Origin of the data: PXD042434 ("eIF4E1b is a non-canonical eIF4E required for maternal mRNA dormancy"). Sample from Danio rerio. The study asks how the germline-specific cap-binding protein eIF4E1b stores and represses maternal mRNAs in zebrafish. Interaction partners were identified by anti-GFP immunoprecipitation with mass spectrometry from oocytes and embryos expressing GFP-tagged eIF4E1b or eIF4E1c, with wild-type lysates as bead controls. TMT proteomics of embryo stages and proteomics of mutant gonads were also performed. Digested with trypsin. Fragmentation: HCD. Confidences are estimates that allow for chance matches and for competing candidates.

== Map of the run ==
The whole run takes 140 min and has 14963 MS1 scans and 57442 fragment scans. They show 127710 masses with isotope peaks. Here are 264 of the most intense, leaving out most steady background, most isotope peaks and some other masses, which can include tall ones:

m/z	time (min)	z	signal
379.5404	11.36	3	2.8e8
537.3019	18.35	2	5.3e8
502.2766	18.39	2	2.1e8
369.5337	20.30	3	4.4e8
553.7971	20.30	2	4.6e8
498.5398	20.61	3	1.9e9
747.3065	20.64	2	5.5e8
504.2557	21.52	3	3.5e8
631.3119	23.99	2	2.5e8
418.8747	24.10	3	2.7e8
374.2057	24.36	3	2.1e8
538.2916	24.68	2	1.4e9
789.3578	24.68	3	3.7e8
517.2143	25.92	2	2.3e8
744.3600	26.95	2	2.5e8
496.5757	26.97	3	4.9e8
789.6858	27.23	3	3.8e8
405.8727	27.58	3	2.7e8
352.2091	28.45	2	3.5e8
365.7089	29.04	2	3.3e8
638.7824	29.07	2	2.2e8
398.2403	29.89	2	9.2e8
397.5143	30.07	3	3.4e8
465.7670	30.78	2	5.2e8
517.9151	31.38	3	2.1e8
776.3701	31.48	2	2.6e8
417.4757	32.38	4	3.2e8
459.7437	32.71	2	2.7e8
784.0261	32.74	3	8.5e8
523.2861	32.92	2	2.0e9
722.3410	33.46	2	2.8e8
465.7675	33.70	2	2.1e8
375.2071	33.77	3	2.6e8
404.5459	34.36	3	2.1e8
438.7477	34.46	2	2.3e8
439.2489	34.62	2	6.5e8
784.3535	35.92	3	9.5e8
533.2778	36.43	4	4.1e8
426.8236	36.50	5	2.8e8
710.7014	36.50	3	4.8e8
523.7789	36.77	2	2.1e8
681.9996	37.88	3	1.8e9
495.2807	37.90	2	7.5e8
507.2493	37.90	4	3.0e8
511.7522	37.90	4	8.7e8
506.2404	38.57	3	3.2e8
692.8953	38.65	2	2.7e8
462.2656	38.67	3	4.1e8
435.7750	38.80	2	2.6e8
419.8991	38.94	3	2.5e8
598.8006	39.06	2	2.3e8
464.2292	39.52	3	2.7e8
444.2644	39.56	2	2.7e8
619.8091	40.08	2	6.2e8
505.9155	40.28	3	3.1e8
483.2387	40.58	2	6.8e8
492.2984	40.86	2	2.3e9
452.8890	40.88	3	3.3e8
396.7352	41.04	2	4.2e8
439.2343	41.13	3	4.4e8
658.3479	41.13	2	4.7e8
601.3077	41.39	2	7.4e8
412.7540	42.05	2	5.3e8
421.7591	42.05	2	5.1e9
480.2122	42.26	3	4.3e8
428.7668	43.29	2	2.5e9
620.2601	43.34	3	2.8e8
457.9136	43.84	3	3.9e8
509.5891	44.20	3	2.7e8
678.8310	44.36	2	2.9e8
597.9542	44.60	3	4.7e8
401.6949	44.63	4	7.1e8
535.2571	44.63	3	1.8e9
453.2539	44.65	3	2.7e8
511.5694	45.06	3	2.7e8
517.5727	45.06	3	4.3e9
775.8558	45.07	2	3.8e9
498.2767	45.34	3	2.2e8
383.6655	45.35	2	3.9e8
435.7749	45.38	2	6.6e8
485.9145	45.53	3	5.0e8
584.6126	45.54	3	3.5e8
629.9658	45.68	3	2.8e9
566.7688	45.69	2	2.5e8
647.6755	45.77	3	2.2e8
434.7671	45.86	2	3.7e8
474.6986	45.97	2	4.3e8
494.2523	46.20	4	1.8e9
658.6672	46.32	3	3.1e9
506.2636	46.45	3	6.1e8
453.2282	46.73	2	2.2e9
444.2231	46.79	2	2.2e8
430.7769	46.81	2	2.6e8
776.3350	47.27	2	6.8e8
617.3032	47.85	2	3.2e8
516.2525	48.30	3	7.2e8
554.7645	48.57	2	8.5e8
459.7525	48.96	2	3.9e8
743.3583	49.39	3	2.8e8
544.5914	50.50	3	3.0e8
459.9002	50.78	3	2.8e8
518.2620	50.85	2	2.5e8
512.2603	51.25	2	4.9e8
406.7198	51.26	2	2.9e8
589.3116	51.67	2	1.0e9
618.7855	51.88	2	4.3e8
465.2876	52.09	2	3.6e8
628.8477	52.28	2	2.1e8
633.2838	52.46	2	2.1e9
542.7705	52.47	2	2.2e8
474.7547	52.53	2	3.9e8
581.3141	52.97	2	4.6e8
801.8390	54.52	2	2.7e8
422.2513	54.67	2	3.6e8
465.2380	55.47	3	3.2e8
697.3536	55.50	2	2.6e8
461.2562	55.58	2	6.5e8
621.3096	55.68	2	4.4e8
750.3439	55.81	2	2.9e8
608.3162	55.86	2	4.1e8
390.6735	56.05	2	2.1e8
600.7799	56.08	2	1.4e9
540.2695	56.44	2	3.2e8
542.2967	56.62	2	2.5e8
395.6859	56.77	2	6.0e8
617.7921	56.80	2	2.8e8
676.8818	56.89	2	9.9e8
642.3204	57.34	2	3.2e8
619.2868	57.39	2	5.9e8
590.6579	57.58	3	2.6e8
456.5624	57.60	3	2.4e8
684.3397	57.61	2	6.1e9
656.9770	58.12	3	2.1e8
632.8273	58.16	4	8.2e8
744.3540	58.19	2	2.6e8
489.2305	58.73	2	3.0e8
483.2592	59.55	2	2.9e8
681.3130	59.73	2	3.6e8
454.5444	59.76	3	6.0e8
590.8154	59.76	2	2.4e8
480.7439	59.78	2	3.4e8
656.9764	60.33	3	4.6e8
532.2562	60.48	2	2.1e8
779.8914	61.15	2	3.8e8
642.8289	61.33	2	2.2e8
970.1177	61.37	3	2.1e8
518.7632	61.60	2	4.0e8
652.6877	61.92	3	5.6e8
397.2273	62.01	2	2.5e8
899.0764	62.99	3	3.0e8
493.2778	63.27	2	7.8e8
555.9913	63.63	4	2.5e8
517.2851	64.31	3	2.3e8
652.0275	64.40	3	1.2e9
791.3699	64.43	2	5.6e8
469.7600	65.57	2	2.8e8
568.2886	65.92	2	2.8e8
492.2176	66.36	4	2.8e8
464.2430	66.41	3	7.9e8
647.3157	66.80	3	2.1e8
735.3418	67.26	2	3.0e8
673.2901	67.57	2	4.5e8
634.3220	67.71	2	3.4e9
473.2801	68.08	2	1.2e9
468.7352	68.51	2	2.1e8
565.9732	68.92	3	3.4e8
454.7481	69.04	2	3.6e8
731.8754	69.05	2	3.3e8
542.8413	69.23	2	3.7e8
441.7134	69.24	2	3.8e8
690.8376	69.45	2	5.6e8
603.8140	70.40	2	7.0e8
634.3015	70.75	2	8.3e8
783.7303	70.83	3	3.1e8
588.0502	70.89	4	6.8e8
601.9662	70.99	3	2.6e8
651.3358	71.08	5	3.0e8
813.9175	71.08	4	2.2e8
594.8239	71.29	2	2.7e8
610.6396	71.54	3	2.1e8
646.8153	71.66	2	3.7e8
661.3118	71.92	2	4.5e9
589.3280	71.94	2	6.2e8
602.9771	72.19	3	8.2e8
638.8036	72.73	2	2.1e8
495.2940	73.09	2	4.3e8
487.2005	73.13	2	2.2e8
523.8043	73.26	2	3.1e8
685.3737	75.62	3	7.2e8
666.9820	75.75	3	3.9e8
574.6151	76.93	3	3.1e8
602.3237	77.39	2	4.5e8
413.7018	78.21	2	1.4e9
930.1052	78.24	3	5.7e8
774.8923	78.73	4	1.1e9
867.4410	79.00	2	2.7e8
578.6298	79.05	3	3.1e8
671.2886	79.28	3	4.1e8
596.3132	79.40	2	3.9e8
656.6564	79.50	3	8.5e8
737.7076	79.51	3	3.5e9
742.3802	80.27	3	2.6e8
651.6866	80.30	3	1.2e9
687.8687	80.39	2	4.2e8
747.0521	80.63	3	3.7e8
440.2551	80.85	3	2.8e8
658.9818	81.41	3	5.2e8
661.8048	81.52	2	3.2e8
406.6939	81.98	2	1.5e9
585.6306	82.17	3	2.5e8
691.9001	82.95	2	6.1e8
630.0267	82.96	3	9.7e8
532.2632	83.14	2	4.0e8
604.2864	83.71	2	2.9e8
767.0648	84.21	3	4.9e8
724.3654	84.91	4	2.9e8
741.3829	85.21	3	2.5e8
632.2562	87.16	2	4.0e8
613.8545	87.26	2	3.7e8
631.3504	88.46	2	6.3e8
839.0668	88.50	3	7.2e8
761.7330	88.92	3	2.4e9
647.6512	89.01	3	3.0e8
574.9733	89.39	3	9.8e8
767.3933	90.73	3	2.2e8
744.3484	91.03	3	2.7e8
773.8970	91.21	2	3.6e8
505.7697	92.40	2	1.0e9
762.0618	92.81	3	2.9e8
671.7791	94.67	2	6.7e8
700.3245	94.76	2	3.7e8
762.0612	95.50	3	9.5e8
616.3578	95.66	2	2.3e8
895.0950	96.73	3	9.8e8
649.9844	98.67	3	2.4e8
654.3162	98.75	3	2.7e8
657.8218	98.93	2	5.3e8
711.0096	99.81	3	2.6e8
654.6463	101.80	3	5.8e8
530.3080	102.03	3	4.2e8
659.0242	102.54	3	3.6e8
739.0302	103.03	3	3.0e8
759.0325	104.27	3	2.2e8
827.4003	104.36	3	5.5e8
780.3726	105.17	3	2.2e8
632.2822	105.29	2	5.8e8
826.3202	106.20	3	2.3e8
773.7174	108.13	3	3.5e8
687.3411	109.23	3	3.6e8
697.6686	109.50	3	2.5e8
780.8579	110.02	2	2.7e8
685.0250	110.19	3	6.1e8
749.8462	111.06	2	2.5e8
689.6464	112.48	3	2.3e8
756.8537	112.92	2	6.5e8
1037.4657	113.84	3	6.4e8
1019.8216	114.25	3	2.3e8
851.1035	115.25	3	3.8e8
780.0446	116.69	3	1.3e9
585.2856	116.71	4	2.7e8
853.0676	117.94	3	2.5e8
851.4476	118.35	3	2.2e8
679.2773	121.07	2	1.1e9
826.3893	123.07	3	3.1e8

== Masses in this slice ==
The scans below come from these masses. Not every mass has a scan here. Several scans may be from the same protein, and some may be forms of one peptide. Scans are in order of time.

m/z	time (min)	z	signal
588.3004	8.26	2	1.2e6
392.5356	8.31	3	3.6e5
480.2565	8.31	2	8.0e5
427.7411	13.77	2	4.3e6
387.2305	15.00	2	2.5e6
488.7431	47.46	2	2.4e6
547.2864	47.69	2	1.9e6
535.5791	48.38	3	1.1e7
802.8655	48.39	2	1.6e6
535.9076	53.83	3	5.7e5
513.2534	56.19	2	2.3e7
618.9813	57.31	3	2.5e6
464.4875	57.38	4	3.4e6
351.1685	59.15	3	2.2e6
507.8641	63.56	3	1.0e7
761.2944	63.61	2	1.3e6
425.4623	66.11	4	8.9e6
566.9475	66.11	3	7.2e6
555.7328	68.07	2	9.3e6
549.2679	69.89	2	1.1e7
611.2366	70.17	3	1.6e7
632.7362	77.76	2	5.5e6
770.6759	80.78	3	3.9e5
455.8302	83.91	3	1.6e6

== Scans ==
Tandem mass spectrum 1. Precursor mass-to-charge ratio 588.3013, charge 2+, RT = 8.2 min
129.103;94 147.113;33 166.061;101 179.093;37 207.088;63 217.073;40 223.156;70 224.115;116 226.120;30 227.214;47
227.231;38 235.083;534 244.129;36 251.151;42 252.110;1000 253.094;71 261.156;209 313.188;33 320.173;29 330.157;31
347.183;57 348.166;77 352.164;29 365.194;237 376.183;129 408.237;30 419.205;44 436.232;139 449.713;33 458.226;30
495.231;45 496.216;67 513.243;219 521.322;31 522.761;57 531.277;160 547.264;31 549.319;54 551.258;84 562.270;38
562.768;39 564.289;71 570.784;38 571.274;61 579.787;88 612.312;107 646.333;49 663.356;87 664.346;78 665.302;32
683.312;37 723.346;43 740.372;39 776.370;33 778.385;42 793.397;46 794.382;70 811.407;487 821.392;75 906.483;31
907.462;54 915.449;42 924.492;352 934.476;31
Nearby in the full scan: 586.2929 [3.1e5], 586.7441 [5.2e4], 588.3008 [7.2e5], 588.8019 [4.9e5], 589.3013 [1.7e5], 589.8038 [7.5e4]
ID: NHIAQVHDNK
Estimated probability: 0.99
Protein: Transcription factor IIIA (gtf3ab, F1R8L4)
Peak assignments:
- 129.103: y1-H2O
- 147.113: y1
- 223.156: internal HI-CO
- 224.115: a2
- 235.083: b2-NH3
- 244.129: y2-NH3
- 251.151: internal HI
- 252.110: b2
- 253.094: internal HD
- 261.156: y2
- 313.188: internal IAQ
- 347.183: b3-H2O
- 348.166: b3-NH3
- 352.164: internal VHD
- 365.194: b3
- 376.183: y3
- 408.237: a4
- 419.205: b4-NH3
- 436.232: b4
- 449.713: b8-NH3²⁺
- 458.226: b8²⁺
- 495.231: y4-H2O
- 496.216: y4-NH3
- 513.243: y4
- 522.761: y9-NH3²⁺
- 531.277: y9²⁺
- 547.264: b5-NH3
- 564.289: b5
- 579.787: precursor-NH3²⁺
- 612.312: y5
- 646.333: b6-NH3
- 663.356: b6
- 723.346: y6-NH3
- 740.372: y6
- 793.397: y7-H2O
- 794.382: y7-NH3
- 811.407: y7
- 906.483: y8-H2O
- 907.462: y8-NH3
- 915.449: b8
- 924.492: y8

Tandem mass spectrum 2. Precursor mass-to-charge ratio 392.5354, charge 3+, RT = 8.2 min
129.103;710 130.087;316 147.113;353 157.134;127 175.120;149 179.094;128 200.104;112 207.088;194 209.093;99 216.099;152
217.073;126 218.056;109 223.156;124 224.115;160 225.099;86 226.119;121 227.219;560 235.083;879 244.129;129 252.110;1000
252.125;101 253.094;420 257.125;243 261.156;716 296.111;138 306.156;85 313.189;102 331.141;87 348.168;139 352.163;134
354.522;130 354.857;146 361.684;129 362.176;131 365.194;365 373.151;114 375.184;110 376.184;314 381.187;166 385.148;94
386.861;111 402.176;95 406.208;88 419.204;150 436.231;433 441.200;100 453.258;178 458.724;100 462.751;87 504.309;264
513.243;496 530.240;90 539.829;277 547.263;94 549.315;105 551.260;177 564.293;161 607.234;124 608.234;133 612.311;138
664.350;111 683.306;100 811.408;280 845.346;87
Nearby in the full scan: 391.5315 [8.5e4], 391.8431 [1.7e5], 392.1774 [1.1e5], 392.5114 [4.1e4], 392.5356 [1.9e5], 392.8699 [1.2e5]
The same neutral mass as scan 1, at another charge and at about the same time. The peaks in common include scan 1's b4, b5, y1, y2, y3, y4, y5 and y7.
ID: NHIAQVHDNK
Estimated probability: 0.99
Protein: Transcription factor IIIA (gtf3ab, F1R8L4)
Peak assignments:
- 129.103: y1-H2O
- 130.087: y1-NH3
- 147.113: y1
- 200.104: internal AQ
- 224.115: a2
- 225.099: internal HD-CO
- 235.083: b2-NH3
- 244.129: y2-NH3
- 252.110: b2
- 253.094: internal HD
- 257.125: y4²⁺
- 261.156: y2
- 313.189: internal IAQ
- 348.168: b3-NH3
- 352.163: internal VHD
- 354.522: y9³⁺
- 354.857: y9³⁺ iso1
- 361.684: y6-H2O²⁺
- 362.176: y6-NH3²⁺
- 365.194: b3
- 376.184: y3
- 386.861: precursor-NH3³⁺
- 406.208: y7²⁺
- 419.204: b4-NH3
- 436.231: b4
- 462.751: y8²⁺
- 513.243: y4
- 547.263: b5-NH3
- 564.293: b5
- 612.311: y5
- 811.408: y7

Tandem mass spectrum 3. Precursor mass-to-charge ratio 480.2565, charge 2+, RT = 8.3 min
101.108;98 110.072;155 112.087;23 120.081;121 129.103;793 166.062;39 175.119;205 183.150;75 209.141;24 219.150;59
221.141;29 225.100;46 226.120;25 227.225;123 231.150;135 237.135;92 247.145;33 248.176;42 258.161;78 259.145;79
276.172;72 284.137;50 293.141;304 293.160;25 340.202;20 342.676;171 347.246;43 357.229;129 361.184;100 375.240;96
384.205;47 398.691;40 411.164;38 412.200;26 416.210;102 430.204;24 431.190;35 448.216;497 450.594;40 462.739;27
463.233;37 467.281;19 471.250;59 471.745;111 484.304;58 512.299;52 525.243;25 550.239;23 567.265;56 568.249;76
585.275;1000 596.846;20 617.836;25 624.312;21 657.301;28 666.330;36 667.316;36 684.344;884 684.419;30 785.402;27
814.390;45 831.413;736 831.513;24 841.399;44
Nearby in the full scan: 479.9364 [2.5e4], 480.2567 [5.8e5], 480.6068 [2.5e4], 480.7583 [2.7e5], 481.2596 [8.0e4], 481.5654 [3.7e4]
ID: KFVHSGER
Estimated probability: 0.99
Protein: Transcription factor IIIA (gtf3ab, F1R8L4)
Peak assignments:
- 101.108: a1
- 110.072: imm. H
- 112.087: imm. R-NH3
- 120.081: imm. F
- 175.119: y1
- 209.141: internal VH-CO
- 219.150: internal FV-CO
- 225.100: internal HS
- 237.135: internal VH
- 247.145: internal FV
- 248.176: a2
- 258.161: b2-H2O
- 259.145: b2-NH3
- 276.172: b2
- 284.137: y5-H2O²⁺
- 293.141: y5²⁺
- 342.676: y6²⁺
- 347.246: a3
- 357.229: b3-H2O
- 361.184: y3
- 375.240: b3
- 384.205: internal FVH
- 411.164: internal HSGE
- 416.210: y7²⁺
- 430.204: y4-H2O
- 431.190: y4-NH3
- 448.216: y4
- 471.250: precursor-H2O²⁺
- 471.745: precursor-NH3²⁺
- 484.304: a4
- 512.299: b4
- 567.265: y5-H2O
- 568.249: y5-NH3
- 585.275: y5
- 666.330: y6-H2O
- 667.316: y6-NH3
- 684.344: y6
- 785.402: b7
- 814.390: y7-NH3
- 831.413: y7

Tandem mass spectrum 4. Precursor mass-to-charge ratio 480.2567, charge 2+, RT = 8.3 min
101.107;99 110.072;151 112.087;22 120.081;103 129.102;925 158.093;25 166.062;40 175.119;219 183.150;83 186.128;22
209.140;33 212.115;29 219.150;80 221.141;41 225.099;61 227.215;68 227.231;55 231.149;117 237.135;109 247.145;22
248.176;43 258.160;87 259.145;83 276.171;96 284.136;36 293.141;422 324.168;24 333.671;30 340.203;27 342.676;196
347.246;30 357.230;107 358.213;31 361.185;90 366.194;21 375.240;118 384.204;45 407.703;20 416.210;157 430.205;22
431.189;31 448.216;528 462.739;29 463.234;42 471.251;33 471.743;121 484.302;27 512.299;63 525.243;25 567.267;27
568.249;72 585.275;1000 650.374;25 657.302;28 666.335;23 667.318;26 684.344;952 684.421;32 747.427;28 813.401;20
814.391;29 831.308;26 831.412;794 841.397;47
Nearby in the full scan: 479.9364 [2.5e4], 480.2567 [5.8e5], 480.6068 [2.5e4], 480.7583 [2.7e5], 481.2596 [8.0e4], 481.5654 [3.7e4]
The same precursor as scan 3 and at about the same time. The peaks in common include that scan's y3, y4, y5, y5²⁺, y6, y6²⁺, y7 and y7²⁺.
ID: KFVHSGER
Estimated probability: 0.99
Protein: Transcription factor IIIA (gtf3ab, F1R8L4)
Peak assignments:
- 101.107: a1
- 110.072: imm. H
- 112.087: imm. R-NH3
- 120.081: imm. F
- 158.093: y1-NH3
- 175.119: y1
- 209.140: internal VH-CO
- 219.150: internal FV-CO
- 225.099: internal HS
- 237.135: internal VH
- 247.145: internal FV
- 248.176: a2
- 258.160: b2-H2O
- 259.145: b2-NH3
- 276.171: b2
- 284.136: y5-H2O²⁺
- 293.141: y5²⁺
- 324.168: internal VHS
- 333.671: y6-H2O²⁺
- 342.676: y6²⁺
- 347.246: a3
- 357.230: b3-H2O
- 358.213: b3-NH3
- 361.185: y3
- 375.240: b3
- 384.204: internal FVH
- 416.210: y7²⁺
- 430.205: y4-H2O
- 431.189: y4-NH3
- 448.216: y4
- 471.251: precursor-H2O²⁺
- 471.743: precursor-NH3²⁺
- 484.302: a4
- 512.299: b4
- 567.267: y5-H2O
- 568.249: y5-NH3
- 585.275: y5
- 666.335: y6-H2O
- 667.318: y6-NH3
- 684.344: y6
- 813.401: y7-H2O
- 814.391: y7-NH3
- 831.412: y7

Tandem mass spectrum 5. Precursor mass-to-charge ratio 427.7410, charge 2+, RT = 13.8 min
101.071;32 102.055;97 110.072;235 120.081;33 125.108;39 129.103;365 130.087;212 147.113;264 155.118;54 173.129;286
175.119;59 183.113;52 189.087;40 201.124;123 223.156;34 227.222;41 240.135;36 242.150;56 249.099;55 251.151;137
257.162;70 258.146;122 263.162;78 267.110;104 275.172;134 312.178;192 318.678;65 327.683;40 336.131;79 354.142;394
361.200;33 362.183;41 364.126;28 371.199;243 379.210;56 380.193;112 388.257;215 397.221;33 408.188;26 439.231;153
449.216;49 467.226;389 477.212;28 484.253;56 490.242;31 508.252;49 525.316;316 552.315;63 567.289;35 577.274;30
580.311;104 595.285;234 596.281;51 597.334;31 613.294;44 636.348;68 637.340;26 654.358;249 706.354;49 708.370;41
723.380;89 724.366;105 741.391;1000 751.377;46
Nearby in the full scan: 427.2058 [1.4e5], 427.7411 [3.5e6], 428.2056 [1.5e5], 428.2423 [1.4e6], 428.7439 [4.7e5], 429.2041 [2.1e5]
ID: LSEHLQK
Estimated probability: 0.99
Protein: Transcription factor IIIA (gtf3ab, F1R8L4)
Peak assignments:
- 101.071: imm. Q
- 102.055: imm. E
- 110.072: imm. H
- 129.103: y1-H2O
- 130.087: y1-NH3
- 147.113: y1
- 173.129: a2
- 183.113: b2-H2O
- 201.124: b2
- 223.156: internal HL-CO
- 242.150: internal LQ
- 249.099: internal EH-H2O
- 251.151: internal HL
- 257.162: y2-H2O
- 258.146: y2-NH3
- 263.162: y4²⁺
- 267.110: internal EH
- 275.172: y2
- 318.678: y5-H2O²⁺
- 327.683: y5²⁺
- 336.131: internal SEH-H2O
- 354.142: internal SEH
- 362.183: internal EHL-H2O
- 371.199: y6²⁺
- 379.210: internal HLQ
- 380.193: internal EHL
- 388.257: y3
- 439.231: a4
- 449.216: b4-H2O
- 467.226: b4
- 508.252: internal EHLQ
- 525.316: y4
- 552.315: a5
- 580.311: b5
- 636.348: y5-H2O
- 654.358: y5
- 708.370: b6
- 723.380: y6-H2O
- 724.366: y6-NH3
- 741.391: y6

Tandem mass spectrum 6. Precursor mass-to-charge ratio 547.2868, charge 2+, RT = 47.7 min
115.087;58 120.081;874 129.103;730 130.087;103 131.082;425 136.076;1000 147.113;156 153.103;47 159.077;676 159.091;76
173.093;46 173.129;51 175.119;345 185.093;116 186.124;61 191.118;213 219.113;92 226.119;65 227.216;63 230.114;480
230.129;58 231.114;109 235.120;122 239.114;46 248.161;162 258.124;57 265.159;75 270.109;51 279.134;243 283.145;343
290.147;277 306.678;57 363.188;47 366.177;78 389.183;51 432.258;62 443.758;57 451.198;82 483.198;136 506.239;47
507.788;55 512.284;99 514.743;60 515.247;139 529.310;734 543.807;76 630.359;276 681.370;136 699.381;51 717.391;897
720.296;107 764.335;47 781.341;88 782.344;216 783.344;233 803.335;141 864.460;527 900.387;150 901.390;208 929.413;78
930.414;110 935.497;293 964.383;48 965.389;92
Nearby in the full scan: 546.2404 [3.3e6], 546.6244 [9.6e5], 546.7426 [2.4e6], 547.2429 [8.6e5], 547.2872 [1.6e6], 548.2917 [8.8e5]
ID: SAAFSTPGSLR
Estimated probability: 0.99
Protein: Transcription factor IIIA (gtf3ab, F1R8L4)
Peak assignments:
- 120.081: imm. F
- 131.082: a2
- 159.077: b2
- 175.119: y1
- 191.118: internal AF-CO
- 219.113: internal AF
- 230.114: b3
- 265.159: y5²⁺
- 306.678: y6-H2O²⁺
- 432.258: y4
- 512.284: y5-NH3
- 529.310: y5
- 630.359: y6
- 699.381: y7-H2O
- 717.391: y7
- 864.460: y8
- 935.497: y9

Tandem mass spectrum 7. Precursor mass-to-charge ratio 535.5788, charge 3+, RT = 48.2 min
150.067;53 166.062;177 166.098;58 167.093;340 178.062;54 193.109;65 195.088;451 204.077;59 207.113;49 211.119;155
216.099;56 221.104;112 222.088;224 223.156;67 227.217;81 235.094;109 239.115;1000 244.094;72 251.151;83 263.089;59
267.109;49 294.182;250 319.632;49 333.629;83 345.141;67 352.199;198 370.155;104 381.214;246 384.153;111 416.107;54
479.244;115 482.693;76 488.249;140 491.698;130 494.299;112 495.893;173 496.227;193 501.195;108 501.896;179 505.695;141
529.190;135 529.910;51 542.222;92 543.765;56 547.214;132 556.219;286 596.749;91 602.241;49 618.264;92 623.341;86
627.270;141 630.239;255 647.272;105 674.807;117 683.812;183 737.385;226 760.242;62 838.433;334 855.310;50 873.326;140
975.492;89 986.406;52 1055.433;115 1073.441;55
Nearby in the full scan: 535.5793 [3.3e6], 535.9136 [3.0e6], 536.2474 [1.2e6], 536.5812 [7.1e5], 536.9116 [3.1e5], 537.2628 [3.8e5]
ID: THLC[+45.9877]EHTNELSFK
Estimated probability: 0.90
Protein: Transcription factor IIIA (gtf3ab, F1R8L4)
Peak assignments:
- 211.119: a2
- 216.099: internal TN
- 221.104: b2-H2O
- 223.156: internal HL-CO
- 235.094: internal LC[+45.9877]-CO
- 239.115: b2
- 244.094: internal NE
- 251.151: internal HL
- 263.089: internal LC[+45.9877]
- 267.109: internal EH
- 294.182: y2
- 345.141: internal TNE
- 352.199: b3
- 381.214: y3
- 384.153: b6²⁺
- 416.107: internal C[+45.9877]EH
- 479.244: y8-H2O²⁺
- 482.693: b8-H2O²⁺
- 488.249: y8²⁺
- 491.698: b8²⁺
- 494.299: y4
- 501.195: b4
- 501.896: y12³⁺
- 529.190: internal HLC[+45.9877]E
- 543.765: y9-H2O²⁺
- 547.214: b9-H2O²⁺
- 556.219: b9²⁺
- 602.241: a5
- 618.264: y10-H2O²⁺
- 623.341: y5
- 627.270: y10²⁺
- 630.239: b5
- 647.272: b11-H2O²⁺
- 674.807: y11-H2O²⁺
- 683.812: y11²⁺
- 737.385: y6
- 838.433: y7
- 975.492: y8

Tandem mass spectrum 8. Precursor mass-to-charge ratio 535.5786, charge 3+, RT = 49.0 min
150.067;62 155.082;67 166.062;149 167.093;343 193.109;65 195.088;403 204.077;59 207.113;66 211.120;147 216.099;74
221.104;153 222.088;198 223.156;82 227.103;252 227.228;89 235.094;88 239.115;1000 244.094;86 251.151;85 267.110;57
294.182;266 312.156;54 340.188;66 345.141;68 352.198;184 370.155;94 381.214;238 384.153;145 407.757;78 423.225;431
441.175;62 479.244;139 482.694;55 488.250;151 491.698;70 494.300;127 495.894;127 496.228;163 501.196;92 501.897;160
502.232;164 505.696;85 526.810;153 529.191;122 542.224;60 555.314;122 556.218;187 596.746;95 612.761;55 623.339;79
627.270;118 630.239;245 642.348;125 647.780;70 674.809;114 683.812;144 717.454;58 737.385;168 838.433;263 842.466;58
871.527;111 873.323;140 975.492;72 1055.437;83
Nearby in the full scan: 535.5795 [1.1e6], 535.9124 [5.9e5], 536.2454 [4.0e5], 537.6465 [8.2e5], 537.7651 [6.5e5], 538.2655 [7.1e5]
The same precursor as scan 7. The peaks in common include that scan's y5, y6, y7, y8, y8²⁺, y10²⁺, y11²⁺ and y12³⁺.
ID: THLC[+45.9877]EHTNELSFK
Estimated probability: 0.90
Protein: Transcription factor IIIA (gtf3ab, F1R8L4)
Peak assignments:
- 211.120: a2
- 216.099: internal TN
- 221.104: b2-H2O
- 223.156: internal HL-CO
- 239.115: b2
- 244.094: internal NE
- 251.151: internal HL
- 267.110: internal EH
- 294.182: y2
- 345.141: internal TNE
- 352.198: b3
- 381.214: y3
- 384.153: b6²⁺
- 479.244: y8-H2O²⁺
- 482.694: b8-H2O²⁺
- 488.250: y8²⁺
- 491.698: b8²⁺
- 494.300: y4
- 501.196: b4
- 501.897: y12³⁺
- 502.232: y12³⁺ iso1
- 529.191: internal HLC[+45.9877]E
- 556.218: b9²⁺
- 612.761: b10²⁺
- 623.339: y5
- 627.270: y10²⁺
- 630.239: b5
- 674.809: y11-H2O²⁺
- 683.812: y11²⁺
- 737.385: y6
- 838.433: y7
- 975.492: y8

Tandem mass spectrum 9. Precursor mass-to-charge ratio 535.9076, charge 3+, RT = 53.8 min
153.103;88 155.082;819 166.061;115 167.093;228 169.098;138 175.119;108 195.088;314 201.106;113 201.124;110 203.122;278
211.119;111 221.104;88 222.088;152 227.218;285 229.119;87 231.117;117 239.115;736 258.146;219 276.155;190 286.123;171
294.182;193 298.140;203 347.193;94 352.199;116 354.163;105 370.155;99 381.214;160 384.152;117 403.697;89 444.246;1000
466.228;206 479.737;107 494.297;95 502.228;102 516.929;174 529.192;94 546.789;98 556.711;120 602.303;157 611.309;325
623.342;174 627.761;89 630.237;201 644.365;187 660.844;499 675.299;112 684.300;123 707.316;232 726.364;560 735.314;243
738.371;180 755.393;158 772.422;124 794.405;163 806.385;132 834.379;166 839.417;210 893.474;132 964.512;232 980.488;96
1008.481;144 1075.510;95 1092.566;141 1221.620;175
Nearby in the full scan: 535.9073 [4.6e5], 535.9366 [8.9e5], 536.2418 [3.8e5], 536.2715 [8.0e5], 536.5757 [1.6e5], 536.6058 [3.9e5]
Relative to scan 7, this peptide measures about 0.99 Da heavier. The peaks in common include that scan's b2, b3, b5, b6²⁺, y2, y3, y4 and y5. Moved by the same mass, divided by the ion's charge: scan 7's b9²⁺ to 556.711, y6 to 738.371, y7 to 839.417, y10²⁺ to 627.761, y11²⁺ to 684.300.
ID: THLC[+45.9877]EHTN[+0.9840]ELSFK
Estimated probability: 0.90
Protein: Transcription factor IIIA (gtf3ab, F1R8L4)
Peak assignments:
- 211.119: a2
- 221.104: b2-H2O
- 239.115: b2
- 294.182: y2
- 352.199: b3
- 381.214: y3
- 384.152: b6²⁺
- 479.737: y8-H2O²⁺
- 494.297: y4
- 502.228: y12³⁺
- 529.192: internal HLC[+45.9877]E
- 556.711: b9²⁺
- 623.342: y5
- 627.761: y10²⁺
- 630.237: b5
- 675.299: y11-H2O²⁺
- 684.300: y11²⁺
- 738.371: y6
- 839.417: y7

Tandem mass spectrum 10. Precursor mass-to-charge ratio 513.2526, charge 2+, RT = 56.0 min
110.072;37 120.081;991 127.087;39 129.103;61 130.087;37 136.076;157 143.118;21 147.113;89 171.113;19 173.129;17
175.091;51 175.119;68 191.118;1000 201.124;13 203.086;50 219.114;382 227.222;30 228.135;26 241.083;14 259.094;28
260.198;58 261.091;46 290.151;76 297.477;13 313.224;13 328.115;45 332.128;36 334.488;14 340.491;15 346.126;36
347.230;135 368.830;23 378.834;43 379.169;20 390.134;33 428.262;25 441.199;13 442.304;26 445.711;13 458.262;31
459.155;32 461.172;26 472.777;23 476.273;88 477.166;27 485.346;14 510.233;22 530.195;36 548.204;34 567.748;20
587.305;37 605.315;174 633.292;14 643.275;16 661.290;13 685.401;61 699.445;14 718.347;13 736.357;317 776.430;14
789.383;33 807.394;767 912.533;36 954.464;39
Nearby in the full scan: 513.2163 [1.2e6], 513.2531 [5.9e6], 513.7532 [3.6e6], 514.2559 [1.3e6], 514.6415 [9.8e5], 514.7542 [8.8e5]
ID: AFAMEESLK
Estimated probability: 0.99
Protein: Transcription factor IIIA (gtf3ab, F1R8L4)
Peak assignments:
- 120.081: imm. F
- 129.103: y1-H2O
- 130.087: y1-NH3
- 147.113: y1
- 173.129: internal SL-CO
- 175.091: internal AM-CO
- 191.118: a2
- 201.124: internal SL
- 203.086: internal AM
- 219.114: b2
- 241.083: internal EE-H2O
- 259.094: internal EE
- 260.198: y2
- 261.091: internal ME
- 290.151: b3
- 328.115: internal EES-H2O
- 332.128: internal AME
- 346.126: internal EES
- 347.230: y3
- 390.134: internal MEE
- 458.262: y4-H2O
- 461.172: internal AMEE
- 476.273: y4
- 477.166: internal MEES
- 587.305: y5-H2O
- 605.315: y5
- 718.347: y6-H2O
- 736.357: y6
- 789.383: y7-H2O
- 807.394: y7
- 954.464: y8

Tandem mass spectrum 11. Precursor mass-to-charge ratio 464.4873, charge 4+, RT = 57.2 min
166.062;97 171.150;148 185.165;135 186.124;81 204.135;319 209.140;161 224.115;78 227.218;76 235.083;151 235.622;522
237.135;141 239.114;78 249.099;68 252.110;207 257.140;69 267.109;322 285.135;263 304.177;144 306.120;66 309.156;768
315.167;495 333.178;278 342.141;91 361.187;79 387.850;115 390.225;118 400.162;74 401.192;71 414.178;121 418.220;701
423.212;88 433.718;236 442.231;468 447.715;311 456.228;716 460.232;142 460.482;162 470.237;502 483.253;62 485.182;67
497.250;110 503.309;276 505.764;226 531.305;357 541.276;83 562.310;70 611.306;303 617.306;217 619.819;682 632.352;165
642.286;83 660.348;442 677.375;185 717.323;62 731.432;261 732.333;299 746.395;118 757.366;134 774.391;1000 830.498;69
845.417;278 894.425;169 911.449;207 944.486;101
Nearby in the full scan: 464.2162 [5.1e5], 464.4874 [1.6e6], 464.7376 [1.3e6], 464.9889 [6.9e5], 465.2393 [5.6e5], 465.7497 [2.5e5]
ID: RFNLENHVLDFHEGK
Estimated probability: 0.99
Protein: Transcription factor IIIA (gtf3ab, F1R8L4)
Peak assignments:
- 186.124: y2-H2O
- 204.135: y2
- 209.140: internal HV-CO
- 224.115: internal NH-CO
- 235.622: y4²⁺
- 237.135: internal HV
- 239.114: internal HE-CO
- 249.099: internal HE-H2O
- 252.110: internal NH
- 257.140: internal FH-CO
- 267.109: internal HE
- 285.135: internal FH
- 304.177: b2
- 309.156: y5²⁺
- 315.167: y3-H2O
- 333.178: y3
- 361.187: y9³⁺
- 390.225: a3
- 400.162: internal DFH
- 401.192: b3-NH3
- 414.178: internal FHE
- 418.220: b3
- 423.212: y7²⁺
- 447.715: b7-NH3²⁺
- 456.228: b7²⁺
- 460.232: precursor-NH3⁴⁺
- 460.482: precursor-NH3⁴⁺ iso1
- 470.237: y4
- 497.250: b8-NH3²⁺
- 503.309: a4
- 505.764: b8²⁺
- 531.305: b4
- 541.276: y9²⁺
- 562.310: b9²⁺
- 611.306: b10-NH3²⁺
- 617.306: y5
- 619.819: b10²⁺
- 632.352: a5
- 660.348: b5
- 732.333: y6
- 746.395: a6
- 757.366: b6-NH3
- 774.391: b6
- 845.417: y7
- 894.425: b7-NH3
- 911.449: b7
- 944.486: y8

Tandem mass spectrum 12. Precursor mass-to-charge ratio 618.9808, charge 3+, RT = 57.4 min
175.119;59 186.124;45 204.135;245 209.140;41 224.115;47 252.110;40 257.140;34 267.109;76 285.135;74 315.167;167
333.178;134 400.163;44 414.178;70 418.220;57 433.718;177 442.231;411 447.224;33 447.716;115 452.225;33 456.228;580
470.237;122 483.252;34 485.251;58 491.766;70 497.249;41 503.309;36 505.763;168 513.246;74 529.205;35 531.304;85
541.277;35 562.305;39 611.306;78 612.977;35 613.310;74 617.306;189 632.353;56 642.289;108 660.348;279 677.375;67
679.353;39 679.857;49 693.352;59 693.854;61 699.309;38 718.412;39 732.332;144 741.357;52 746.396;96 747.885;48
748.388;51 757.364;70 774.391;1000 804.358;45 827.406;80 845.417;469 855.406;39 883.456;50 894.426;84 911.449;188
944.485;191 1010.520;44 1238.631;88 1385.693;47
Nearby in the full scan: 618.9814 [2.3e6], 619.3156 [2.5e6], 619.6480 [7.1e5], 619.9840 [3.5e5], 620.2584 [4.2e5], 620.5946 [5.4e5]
Same neutral mass as scan 11, at another charge and at about the same time. The peaks in common include scan 11's y2, y3, y4, y5, y6, y7, y8 and y9²⁺.
ID: RFNLENHVLDFHEGK
Estimated probability: 0.99
Protein: Transcription factor IIIA (gtf3ab, F1R8L4)
Peak assignments:
- 186.124: y2-H2O
- 204.135: y2
- 224.115: internal NH-CO
- 252.110: internal NH
- 257.140: internal FH-CO
- 267.109: internal HE
- 285.135: internal FH
- 315.167: y3-H2O
- 333.178: y3
- 400.163: internal DFH
- 414.178: internal FHE
- 418.220: b3
- 447.224: b7-H2O²⁺
- 447.716: b7-NH3²⁺
- 452.225: y4-H2O
- 456.228: b7²⁺
- 470.237: y4
- 497.249: b8-NH3²⁺
- 503.309: a4
- 505.763: b8²⁺
- 513.246: internal LDFH
- 529.205: internal DFHE
- 531.304: b4
- 541.277: y9²⁺
- 562.305: b9²⁺
- 611.306: b10-NH3²⁺
- 612.977: precursor-H2O³⁺
- 613.310: precursor-NH3³⁺
- 617.306: y5
- 632.353: a5
- 660.348: b5
- 693.352: b11²⁺
- 693.854: b11²⁺ iso1
- 732.332: y6
- 746.396: a6
- 757.364: b6-NH3
- 774.391: b6
- 827.406: y7-H2O
- 845.417: y7
- 883.456: a7
- 894.426: b7-NH3
- 911.449: b7
- 944.485: y8
- 1010.520: b8
- 1238.631: b10
- 1385.693: b11

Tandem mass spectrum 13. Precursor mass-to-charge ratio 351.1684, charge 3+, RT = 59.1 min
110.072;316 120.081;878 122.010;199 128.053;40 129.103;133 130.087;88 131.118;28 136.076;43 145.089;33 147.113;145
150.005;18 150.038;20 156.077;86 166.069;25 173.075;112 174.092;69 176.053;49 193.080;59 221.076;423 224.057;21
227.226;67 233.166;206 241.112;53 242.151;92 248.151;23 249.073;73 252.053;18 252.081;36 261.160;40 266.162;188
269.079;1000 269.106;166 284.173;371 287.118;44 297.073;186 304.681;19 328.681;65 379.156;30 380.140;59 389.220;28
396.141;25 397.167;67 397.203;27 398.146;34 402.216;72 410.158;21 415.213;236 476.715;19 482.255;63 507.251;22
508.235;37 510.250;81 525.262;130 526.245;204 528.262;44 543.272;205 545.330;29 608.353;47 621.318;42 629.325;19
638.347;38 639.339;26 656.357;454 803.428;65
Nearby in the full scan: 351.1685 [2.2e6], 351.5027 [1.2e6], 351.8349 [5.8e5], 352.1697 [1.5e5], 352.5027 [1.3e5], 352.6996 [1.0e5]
ID: VC[+45.9877]FLQMHK
Estimated probability: 0.90
Protein: Transcription factor IIIA (gtf3ab, F1R8L4)
Peak assignments:
- 110.072: imm. H
- 120.081: imm. F
- 129.103: y1-H2O
- 130.087: y1-NH3
- 147.113: y1
- 221.076: a2
- 233.166: internal FL-CO
- 241.112: internal MH-CO
- 242.151: internal LQ
- 249.073: b2
- 261.160: internal FL
- 266.162: y2-H2O
- 269.079: internal C[+45.9877]F-CO
- 269.106: internal MH
- 284.173: y2
- 297.073: internal C[+45.9877]F
- 328.681: y5²⁺
- 389.220: internal FLQ
- 396.141: b3
- 397.167: internal QMH
- 397.203: y3-H2O
- 402.216: y6²⁺
- 410.158: internal C[+45.9877]FL
- 415.213: y3
- 476.715: y7²⁺
- 510.250: internal LQMH
- 525.262: y4-H2O
- 526.245: y4-NH3
- 543.272: y4
- 656.357: y5
- 803.428: y6

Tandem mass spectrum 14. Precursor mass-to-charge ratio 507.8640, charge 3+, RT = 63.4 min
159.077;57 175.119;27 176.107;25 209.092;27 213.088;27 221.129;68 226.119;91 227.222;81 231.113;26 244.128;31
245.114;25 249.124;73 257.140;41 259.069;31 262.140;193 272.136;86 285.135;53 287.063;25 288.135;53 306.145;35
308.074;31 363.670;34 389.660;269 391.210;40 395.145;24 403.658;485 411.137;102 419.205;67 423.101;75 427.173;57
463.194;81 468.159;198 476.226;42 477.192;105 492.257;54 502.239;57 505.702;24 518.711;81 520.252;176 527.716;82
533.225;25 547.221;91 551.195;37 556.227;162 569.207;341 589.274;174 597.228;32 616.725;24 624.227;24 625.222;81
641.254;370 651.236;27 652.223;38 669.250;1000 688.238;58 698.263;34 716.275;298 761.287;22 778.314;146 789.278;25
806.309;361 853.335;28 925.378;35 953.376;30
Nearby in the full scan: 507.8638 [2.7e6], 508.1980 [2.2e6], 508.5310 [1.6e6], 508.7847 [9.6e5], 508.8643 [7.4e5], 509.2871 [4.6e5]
ID: RDFTC[+45.9877]HFTGC[+45.9877]DK
Estimated probability: 0.90
Protein: Transcription factor IIIA (gtf3ab, F1R8L4)
Peak assignments:
- 159.077: internal TG
- 221.129: internal FT-CO
- 231.113: internal FT-H2O
- 244.128: y2-H2O
- 245.114: y2-NH3
- 249.124: internal FT
- 257.140: internal HF-CO
- 259.069: internal C[+45.9877]H-CO
- 262.140: y2
- 272.136: b2
- 285.135: internal HF
- 287.063: internal C[+45.9877]H
- 288.135: internal FTG-H2O
- 306.145: internal FTG
- 308.074: internal TGC[+45.9877]
- 391.210: a3
- 395.145: b6-NH3²⁺
- 403.658: b6²⁺
- 411.137: y3
- 419.205: b3
- 423.101: internal TGC[+45.9877]D
- 427.173: y7²⁺
- 468.159: y4
- 477.192: b7²⁺
- 492.257: a4
- 502.239: b4-H2O
- 518.711: b8-H2O²⁺
- 520.252: b4
- 527.716: b8²⁺
- 547.221: b9-H2O²⁺
- 551.195: y5-H2O
- 556.227: b9²⁺
- 569.207: y5
- 616.725: y10-H2O²⁺
- 641.254: a5
- 651.236: b5-H2O
- 652.223: b5-NH3
- 669.250: b5
- 688.238: b11²⁺
- 698.263: y6-H2O
- 716.275: y6
- 761.287: precursor²⁺
- 778.314: a6
- 789.278: b6-NH3
- 806.309: b6
- 853.335: y7
- 925.378: a7
- 953.376: b7

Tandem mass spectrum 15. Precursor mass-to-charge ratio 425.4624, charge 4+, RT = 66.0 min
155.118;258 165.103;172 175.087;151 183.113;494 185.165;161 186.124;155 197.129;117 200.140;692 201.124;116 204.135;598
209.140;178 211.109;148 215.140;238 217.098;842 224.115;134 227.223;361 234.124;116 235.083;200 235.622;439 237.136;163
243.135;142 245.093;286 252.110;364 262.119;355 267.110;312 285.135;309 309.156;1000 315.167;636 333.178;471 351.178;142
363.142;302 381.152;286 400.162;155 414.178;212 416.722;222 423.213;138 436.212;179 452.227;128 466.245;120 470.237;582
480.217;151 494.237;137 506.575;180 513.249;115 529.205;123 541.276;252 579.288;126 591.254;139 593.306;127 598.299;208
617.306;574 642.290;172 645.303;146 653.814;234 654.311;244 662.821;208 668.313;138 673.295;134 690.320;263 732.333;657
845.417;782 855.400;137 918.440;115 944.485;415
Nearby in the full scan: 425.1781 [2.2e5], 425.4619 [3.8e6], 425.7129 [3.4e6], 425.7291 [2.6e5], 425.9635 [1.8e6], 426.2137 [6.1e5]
Relative to scan 11, the neutral mass is about 156.10 Da lighter. Shared peaks include scan 11's y4²⁺, y5, y5²⁺, y6, y7, y7²⁺, y8 and y9²⁺. Shifted by that mass: scan 11's b3 to 262.119 (b2 here).
ID: FNLENHVLDFHEGK
Estimated probability: 0.99
Protein: Transcription factor IIIA (gtf3ab, F1R8L4)
Peak assignments:
- 186.124: y2-H2O
- 204.135: y2
- 209.140: internal HV-CO
- 215.140: internal LE-CO
- 224.115: internal NH-CO
- 234.124: a2
- 235.622: y4²⁺
- 237.136: internal HV
- 243.135: internal LE
- 245.093: b2-NH3
- 252.110: internal NH
- 262.119: b2
- 267.110: internal HE
- 285.135: internal FH
- 309.156: y5²⁺
- 315.167: y3-H2O
- 333.178: y3
- 351.178: internal NHV
- 363.142: internal ENH-H2O
- 381.152: internal ENH
- 400.162: internal DFH
- 414.178: internal FHE
- 423.213: y7²⁺
- 452.227: y4-H2O
- 470.237: y4
- 494.237: internal LENH
- 513.249: internal LDFH
- 529.205: internal DFHE
- 541.276: y9²⁺
- 598.299: y10²⁺
- 617.306: y5
- 653.814: y11-H2O²⁺
- 654.311: y11-NH3²⁺
- 662.821: y11²⁺
- 732.333: y6
- 845.417: y7
- 944.485: y8

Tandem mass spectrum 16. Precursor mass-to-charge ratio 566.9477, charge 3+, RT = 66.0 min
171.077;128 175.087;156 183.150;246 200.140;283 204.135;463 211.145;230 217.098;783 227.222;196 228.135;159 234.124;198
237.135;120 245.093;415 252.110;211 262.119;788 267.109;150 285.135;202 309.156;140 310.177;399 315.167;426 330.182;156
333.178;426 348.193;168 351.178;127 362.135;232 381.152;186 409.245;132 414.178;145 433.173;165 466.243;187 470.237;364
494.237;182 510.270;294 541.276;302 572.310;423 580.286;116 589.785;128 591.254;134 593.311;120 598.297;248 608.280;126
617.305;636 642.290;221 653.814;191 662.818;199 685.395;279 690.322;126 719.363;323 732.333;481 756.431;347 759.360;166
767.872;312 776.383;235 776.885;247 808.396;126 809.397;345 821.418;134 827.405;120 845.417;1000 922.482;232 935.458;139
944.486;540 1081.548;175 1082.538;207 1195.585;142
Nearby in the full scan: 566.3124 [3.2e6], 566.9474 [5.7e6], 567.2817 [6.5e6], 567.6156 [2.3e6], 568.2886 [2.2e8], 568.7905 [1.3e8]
Same neutral mass as scan 15, at another charge and at about the same time. The peaks in common include that scan's y5, y5²⁺, y6, y7, y8, y9²⁺, y10²⁺ and y11²⁺.
ID: FNLENHVLDFHEGK
Estimated probability: 0.99
Protein: Transcription factor IIIA (gtf3ab, F1R8L4)
Peak assignments:
- 200.140: internal NL-CO
- 204.135: y2
- 228.135: internal NL
- 234.124: a2
- 237.135: internal HV
- 245.093: b2-NH3
- 252.110: internal NH
- 262.119: b2
- 267.109: internal HE
- 285.135: internal FH
- 309.156: y5²⁺
- 315.167: y3-H2O
- 333.178: y3
- 351.178: internal NHV
- 381.152: internal ENH
- 414.178: internal FHE
- 470.237: y4
- 494.237: internal LENH
- 541.276: y9²⁺
- 589.785: y10-NH3²⁺
- 598.297: y10²⁺
- 617.305: y5
- 653.814: y11-H2O²⁺
- 662.818: y11²⁺
- 719.363: y12²⁺
- 732.333: y6
- 776.383: y13²⁺
- 776.885: y13²⁺ iso1
- 827.405: y7-H2O
- 845.417: y7
- 944.486: y8
- 1081.548: y9
- 1082.538: b9
- 1195.585: y10

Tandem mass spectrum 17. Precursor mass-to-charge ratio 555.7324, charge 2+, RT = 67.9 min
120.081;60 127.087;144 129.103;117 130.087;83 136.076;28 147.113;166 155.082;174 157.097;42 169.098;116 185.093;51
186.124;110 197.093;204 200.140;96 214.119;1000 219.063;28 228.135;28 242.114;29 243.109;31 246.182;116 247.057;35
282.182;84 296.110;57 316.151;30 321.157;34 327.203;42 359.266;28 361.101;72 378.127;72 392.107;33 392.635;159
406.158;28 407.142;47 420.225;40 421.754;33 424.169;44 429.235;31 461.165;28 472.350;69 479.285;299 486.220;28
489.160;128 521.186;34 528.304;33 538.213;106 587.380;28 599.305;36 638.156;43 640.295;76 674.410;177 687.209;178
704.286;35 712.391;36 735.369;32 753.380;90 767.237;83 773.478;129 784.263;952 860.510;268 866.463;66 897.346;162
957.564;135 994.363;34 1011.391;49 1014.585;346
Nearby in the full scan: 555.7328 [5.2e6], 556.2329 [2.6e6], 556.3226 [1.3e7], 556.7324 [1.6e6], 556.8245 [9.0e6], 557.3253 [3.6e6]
ID: VNLPC[+45.9877]NQC[+45.9877]K
Estimated probability: 0.90
Protein: Transcription factor IIIA (gtf3ab, F1R8L4)
Peak assignments:
- 129.103: y1-H2O
- 130.087: y1-NH3
- 147.113: y1
- 186.124: a2
- 197.093: b2-NH3
- 200.140: internal NL-CO
- 214.119: b2
- 219.063: internal PC[+45.9877]-CO
- 228.135: internal NL
- 243.109: internal NQ
- 247.057: internal PC[+45.9877]
- 296.110: y2
- 327.203: b3
- 361.101: internal PC[+45.9877]N
- 392.107: internal C[+45.9877]NQ
- 392.635: y6²⁺
- 406.158: y3-H2O
- 407.142: y3-NH3
- 424.169: y3
- 489.160: internal PC[+45.9877]NQ
- 521.186: y4-NH3
- 538.213: y4
- 638.156: internal PC[+45.9877]NQC[+45.9877]
- 687.209: y5
- 767.237: y6-NH3
- 784.263: y6
- 897.346: y7
- 994.363: y8-NH3
- 1011.391: y8

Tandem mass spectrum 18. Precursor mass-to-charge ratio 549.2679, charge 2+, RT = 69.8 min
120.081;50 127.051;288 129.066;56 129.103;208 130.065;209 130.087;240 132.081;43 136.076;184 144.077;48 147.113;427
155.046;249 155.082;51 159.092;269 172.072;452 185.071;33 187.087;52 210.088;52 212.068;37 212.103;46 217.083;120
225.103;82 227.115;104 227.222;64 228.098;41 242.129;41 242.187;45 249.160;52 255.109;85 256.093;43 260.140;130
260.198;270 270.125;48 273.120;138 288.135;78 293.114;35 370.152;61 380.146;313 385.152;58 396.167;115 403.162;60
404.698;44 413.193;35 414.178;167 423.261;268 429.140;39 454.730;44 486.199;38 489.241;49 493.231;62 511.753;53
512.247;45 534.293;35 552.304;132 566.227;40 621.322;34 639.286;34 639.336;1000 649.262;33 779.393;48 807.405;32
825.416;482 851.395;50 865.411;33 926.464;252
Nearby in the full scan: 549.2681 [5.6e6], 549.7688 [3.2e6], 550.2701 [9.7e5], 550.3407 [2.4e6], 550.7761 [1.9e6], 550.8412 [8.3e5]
ID: GNTWSEYLK
Estimated probability: 0.99
Protein: Transcription factor IIIA (gtf3ab, F1R8L4)
Peak assignments:
- 129.103: y1-H2O
- 130.087: y1-NH3
- 136.076: imm. Y
- 144.077: a2
- 147.113: y1
- 155.046: b2-NH3
- 159.092: imm. W
- 172.072: b2
- 217.083: internal SE
- 242.187: y2-H2O
- 255.109: b3-H2O
- 256.093: b3-NH3
- 260.140: internal TW-CO
- 260.198: y2
- 270.125: internal TW-H2O
- 273.120: b3
- 288.135: internal TW
- 293.114: internal EY
- 380.146: internal SEY
- 385.152: internal WSE-H2O
- 403.162: internal WSE
- 404.698: y6-NH3²⁺
- 423.261: y3
- 454.730: y7-H2O²⁺
- 493.231: internal SEYL
- 511.753: y8-H2O²⁺
- 512.247: y8-NH3²⁺
- 534.293: y4-H2O
- 552.304: y4
- 566.227: internal WSEY
- 621.322: y5-H2O
- 639.336: y5
- 807.405: y6-H2O
- 825.416: y6
- 926.464: y7

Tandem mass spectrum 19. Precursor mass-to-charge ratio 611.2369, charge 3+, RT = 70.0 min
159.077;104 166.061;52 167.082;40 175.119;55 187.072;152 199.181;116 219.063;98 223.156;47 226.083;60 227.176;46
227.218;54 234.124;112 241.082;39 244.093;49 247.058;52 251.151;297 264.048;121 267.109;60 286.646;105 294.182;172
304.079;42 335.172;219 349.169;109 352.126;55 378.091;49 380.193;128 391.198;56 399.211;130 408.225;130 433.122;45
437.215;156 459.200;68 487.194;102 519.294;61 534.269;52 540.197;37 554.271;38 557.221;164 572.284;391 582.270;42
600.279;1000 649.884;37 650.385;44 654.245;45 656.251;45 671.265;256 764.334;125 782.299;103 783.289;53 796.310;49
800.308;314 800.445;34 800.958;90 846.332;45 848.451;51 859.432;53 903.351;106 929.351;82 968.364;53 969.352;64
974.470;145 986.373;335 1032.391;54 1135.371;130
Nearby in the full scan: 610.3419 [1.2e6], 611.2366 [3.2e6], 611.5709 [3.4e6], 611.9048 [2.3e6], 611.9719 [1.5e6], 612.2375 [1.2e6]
ID: LHEGYPC[+45.9877]GEENC[+45.9877]NFK
Estimated probability: 0.90
Protein: Transcription factor IIIA (gtf3ab, F1R8L4)
Peak assignments:
- 159.077: internal EG-CO
- 187.072: internal EG
- 219.063: internal PC[+45.9877]-CO
- 223.156: a2
- 226.083: internal EN-H2O
- 244.093: internal EN
- 247.058: internal PC[+45.9877]
- 251.151: b2
- 264.048: internal NC[+45.9877]
- 267.109: internal HE
- 294.182: y2
- 304.079: internal PC[+45.9877]G
- 349.169: b6²⁺
- 378.091: internal NC[+45.9877]N
- 380.193: b3
- 391.198: y3-NH3
- 408.225: y3
- 433.122: internal PC[+45.9877]GE
- 437.215: b4
- 487.194: internal HEGY
- 540.197: y4-NH3
- 557.221: y4
- 572.284: a5
- 582.270: b5-H2O
- 600.279: b5
- 654.245: y5-NH3
- 671.265: y5
- 782.299: y6-H2O
- 783.289: y6-NH3
- 800.308: y6
- 846.332: b7
- 903.351: b8
- 929.351: y7
- 968.364: y8-H2O
- 969.352: y8-NH3
- 986.373: y8
- 1032.391: b9
- 1135.371: y9

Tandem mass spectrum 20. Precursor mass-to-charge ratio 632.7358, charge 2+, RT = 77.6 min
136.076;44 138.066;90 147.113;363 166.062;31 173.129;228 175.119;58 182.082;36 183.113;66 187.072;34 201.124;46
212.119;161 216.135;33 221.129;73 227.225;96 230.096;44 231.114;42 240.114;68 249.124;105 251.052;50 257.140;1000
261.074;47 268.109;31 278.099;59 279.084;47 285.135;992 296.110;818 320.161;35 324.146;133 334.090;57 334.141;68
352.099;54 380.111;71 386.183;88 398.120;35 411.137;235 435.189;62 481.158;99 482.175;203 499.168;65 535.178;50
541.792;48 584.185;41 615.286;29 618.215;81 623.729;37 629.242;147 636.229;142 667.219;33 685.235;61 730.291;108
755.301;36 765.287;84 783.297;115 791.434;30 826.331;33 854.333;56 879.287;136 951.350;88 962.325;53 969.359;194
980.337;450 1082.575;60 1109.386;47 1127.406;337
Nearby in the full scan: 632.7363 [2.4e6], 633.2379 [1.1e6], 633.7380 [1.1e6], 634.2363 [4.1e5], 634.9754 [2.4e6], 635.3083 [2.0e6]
ID: HFTC[+45.9877]TFADC[+45.9877]K
Estimated probability: 0.90
Protein: Transcription factor IIIA (gtf3ab, F1R8L4)
Peak assignments:
- 147.113: y1
- 187.072: internal AD
- 221.129: internal FT-CO
- 231.114: internal FT-H2O
- 249.124: internal FT
- 251.052: internal TC[+45.9877]
- 257.140: a2
- 278.099: y2-H2O
- 279.084: y2-NH3
- 285.135: b2
- 296.110: y2
- 320.161: internal TFA
- 334.090: internal TC[+45.9877]T-H2O
- 334.141: internal FAD
- 352.099: internal TC[+45.9877]T
- 380.111: internal FTC[+45.9877]-H2O
- 386.183: b3
- 398.120: internal FTC[+45.9877]
- 411.137: y3
- 435.189: internal TFAD
- 482.175: y4
- 499.168: internal FTC[+45.9877]T
- 535.178: b4
- 618.215: b5-H2O
- 623.729: precursor-H2O²⁺
- 629.242: y5
- 636.229: b5
- 730.291: y6
- 755.301: a6
- 765.287: b6-H2O
- 783.297: b6
- 854.333: b7
- 879.287: y7
- 951.350: b8-H2O
- 962.325: y8-H2O
- 969.359: b8
- 980.337: y8
- 1109.386: y9-H2O
- 1127.406: y9

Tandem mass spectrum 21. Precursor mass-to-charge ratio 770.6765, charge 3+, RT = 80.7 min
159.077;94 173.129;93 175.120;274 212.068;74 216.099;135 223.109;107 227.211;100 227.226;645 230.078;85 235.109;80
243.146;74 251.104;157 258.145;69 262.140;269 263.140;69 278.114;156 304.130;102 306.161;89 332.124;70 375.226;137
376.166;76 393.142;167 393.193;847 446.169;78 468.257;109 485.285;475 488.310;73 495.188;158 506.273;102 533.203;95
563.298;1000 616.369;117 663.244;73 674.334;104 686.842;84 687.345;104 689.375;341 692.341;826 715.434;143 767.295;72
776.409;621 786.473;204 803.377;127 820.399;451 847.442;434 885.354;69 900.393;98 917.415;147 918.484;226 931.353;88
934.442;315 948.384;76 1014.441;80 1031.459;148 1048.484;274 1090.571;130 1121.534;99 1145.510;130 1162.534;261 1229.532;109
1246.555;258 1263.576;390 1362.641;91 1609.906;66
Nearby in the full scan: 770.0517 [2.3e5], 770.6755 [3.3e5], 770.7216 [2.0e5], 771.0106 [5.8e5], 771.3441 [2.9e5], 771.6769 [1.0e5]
ID: GTYNDFSYVTNNNQEGISMR
Estimated probability: 0.99
Protein: Phosphatidylserine decarboxylase proenzyme, mitochondrial isoform X1 (pisd, A0AC58JJ26)
Peak assignments:
- 159.077: b2
- 175.120: y1
- 216.099: internal TN
- 223.109: internal SY-CO
- 230.078: internal ND
- 235.109: internal FS
- 251.104: internal SY
- 258.145: internal GIS
- 263.140: internal YV
- 278.114: internal YN
- 304.130: b3-H2O
- 306.161: y2
- 376.166: y3-NH3
- 393.142: internal YND
- 393.193: y3
- 506.273: y4
- 533.203: b5-H2O
- 563.298: y5
- 674.334: y6-H2O
- 692.341: y6
- 767.295: b7-H2O
- 803.377: y7-NH3
- 820.399: y7
- 917.415: y8-NH3
- 931.353: b8-NH3
- 934.442: y8
- 948.384: b8
- 1031.459: y9-NH3
- 1048.484: y9
- 1145.510: y10-NH3
- 1162.534: y10
- 1246.555: y11-NH3
- 1263.576: y11
- 1362.641: y12

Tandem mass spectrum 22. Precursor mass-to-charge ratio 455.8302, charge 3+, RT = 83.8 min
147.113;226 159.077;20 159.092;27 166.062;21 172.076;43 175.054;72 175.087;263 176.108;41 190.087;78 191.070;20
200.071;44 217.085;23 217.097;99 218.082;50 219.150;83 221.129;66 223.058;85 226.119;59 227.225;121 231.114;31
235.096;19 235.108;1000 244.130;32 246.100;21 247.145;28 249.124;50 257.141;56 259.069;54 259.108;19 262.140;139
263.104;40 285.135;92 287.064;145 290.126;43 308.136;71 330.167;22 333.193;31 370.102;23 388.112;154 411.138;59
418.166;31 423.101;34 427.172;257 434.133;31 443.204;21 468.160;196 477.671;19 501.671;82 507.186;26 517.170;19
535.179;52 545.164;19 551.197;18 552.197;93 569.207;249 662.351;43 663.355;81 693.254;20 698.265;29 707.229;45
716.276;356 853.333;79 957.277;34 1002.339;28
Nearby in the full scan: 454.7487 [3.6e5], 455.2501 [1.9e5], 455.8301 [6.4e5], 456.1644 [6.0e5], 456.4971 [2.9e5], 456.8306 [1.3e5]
Relative to scan 14, this peptide measures about 156.10 Da lighter. Recurring here: that scan's y2, y3, y4, y5, y6, y7 and y7²⁺. Moved by the same mass: scan 14's b3 to 263.104 (b2 here).
ID: DFTC[+45.9877]HFTGC[+45.9877]DK
Estimated probability: 0.90
Protein: Transcription factor IIIA (gtf3ab, F1R8L4)
Peak assignments:
- 147.113: y1
- 159.077: internal TG
- 221.129: internal FT-CO
- 231.114: internal FT-H2O
- 235.108: a2
- 244.130: y2-H2O
- 249.124: internal FT
- 257.141: internal HF-CO
- 259.069: internal C[+45.9877]H-CO
- 262.140: y2
- 263.104: b2
- 285.135: internal HF
- 287.064: internal C[+45.9877]H
- 370.102: internal TC[+45.9877]H-H2O
- 388.112: internal TC[+45.9877]H
- 411.138: y3
- 418.166: y7-H2O²⁺
- 423.101: internal TGC[+45.9877]D
- 427.172: y7²⁺
- 434.133: internal C[+45.9877]HF
- 443.204: internal HFTG
- 468.160: y4
- 501.671: y8²⁺
- 535.179: internal FTC[+45.9877]H
- 551.197: y5-H2O
- 552.197: y9²⁺
- 569.207: y5
- 698.265: y6-H2O
- 716.276: y6
- 853.333: y7
- 1002.339: y8

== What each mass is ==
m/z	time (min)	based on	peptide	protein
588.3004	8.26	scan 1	NHIAQVHDNK	gtf3ab
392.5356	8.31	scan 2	NHIAQVHDNK	gtf3ab
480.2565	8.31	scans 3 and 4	KFVHSGER	gtf3ab
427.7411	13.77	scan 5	LSEHLQK	gtf3ab
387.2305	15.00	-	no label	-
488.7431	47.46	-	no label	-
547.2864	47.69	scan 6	SAAFSTPGSLR	gtf3ab
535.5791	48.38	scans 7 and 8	THLC[+45.9877]EHTNELSFK	gtf3ab
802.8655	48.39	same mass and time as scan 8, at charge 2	THLC[+45.9877]EHTNELSFK	gtf3ab
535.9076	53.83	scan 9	THLC[+45.9877]EHTN[+0.9840]ELSFK	gtf3ab
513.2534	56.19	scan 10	AFAMEESLK	gtf3ab
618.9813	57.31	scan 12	RFNLENHVLDFHEGK	gtf3ab
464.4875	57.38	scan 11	RFNLENHVLDFHEGK	gtf3ab
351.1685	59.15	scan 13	VC[+45.9877]FLQMHK	gtf3ab
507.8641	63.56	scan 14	RDFTC[+45.9877]HFTGC[+45.9877]DK	gtf3ab
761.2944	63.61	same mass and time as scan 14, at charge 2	RDFTC[+45.9877]HFTGC[+45.9877]DK	gtf3ab
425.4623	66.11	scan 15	FNLENHVLDFHEGK	gtf3ab
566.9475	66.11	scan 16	FNLENHVLDFHEGK	gtf3ab
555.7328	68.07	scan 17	VNLPC[+45.9877]NQC[+45.9877]K	gtf3ab
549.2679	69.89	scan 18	GNTWSEYLK	gtf3ab
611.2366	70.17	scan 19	LHEGYPC[+45.9877]GEENC[+45.9877]NFK	gtf3ab
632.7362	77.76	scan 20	HFTC[+45.9877]TFADC[+45.9877]K	gtf3ab
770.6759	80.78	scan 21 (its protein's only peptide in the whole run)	GTYNDFSYVTNNNQEGISMR	pisd (rests on one peptide)
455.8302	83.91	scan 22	DFTC[+45.9877]HFTGC[+45.9877]DK	gtf3ab

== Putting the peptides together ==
- Scans 1, 2, 3, 4, 5, 6, 7, 8, 9, 10, 11, 12, 13, 14, 15, 16, 17, 18, 19, 20 and 22: 15 peptides of Transcription factor IIIA (gtf3ab, F1R8L4). These scans cover residues 11-20, 78-98, 121-133, 155-178, 186-194, 200-215, 232-267 and 303-309 of its 318 residues.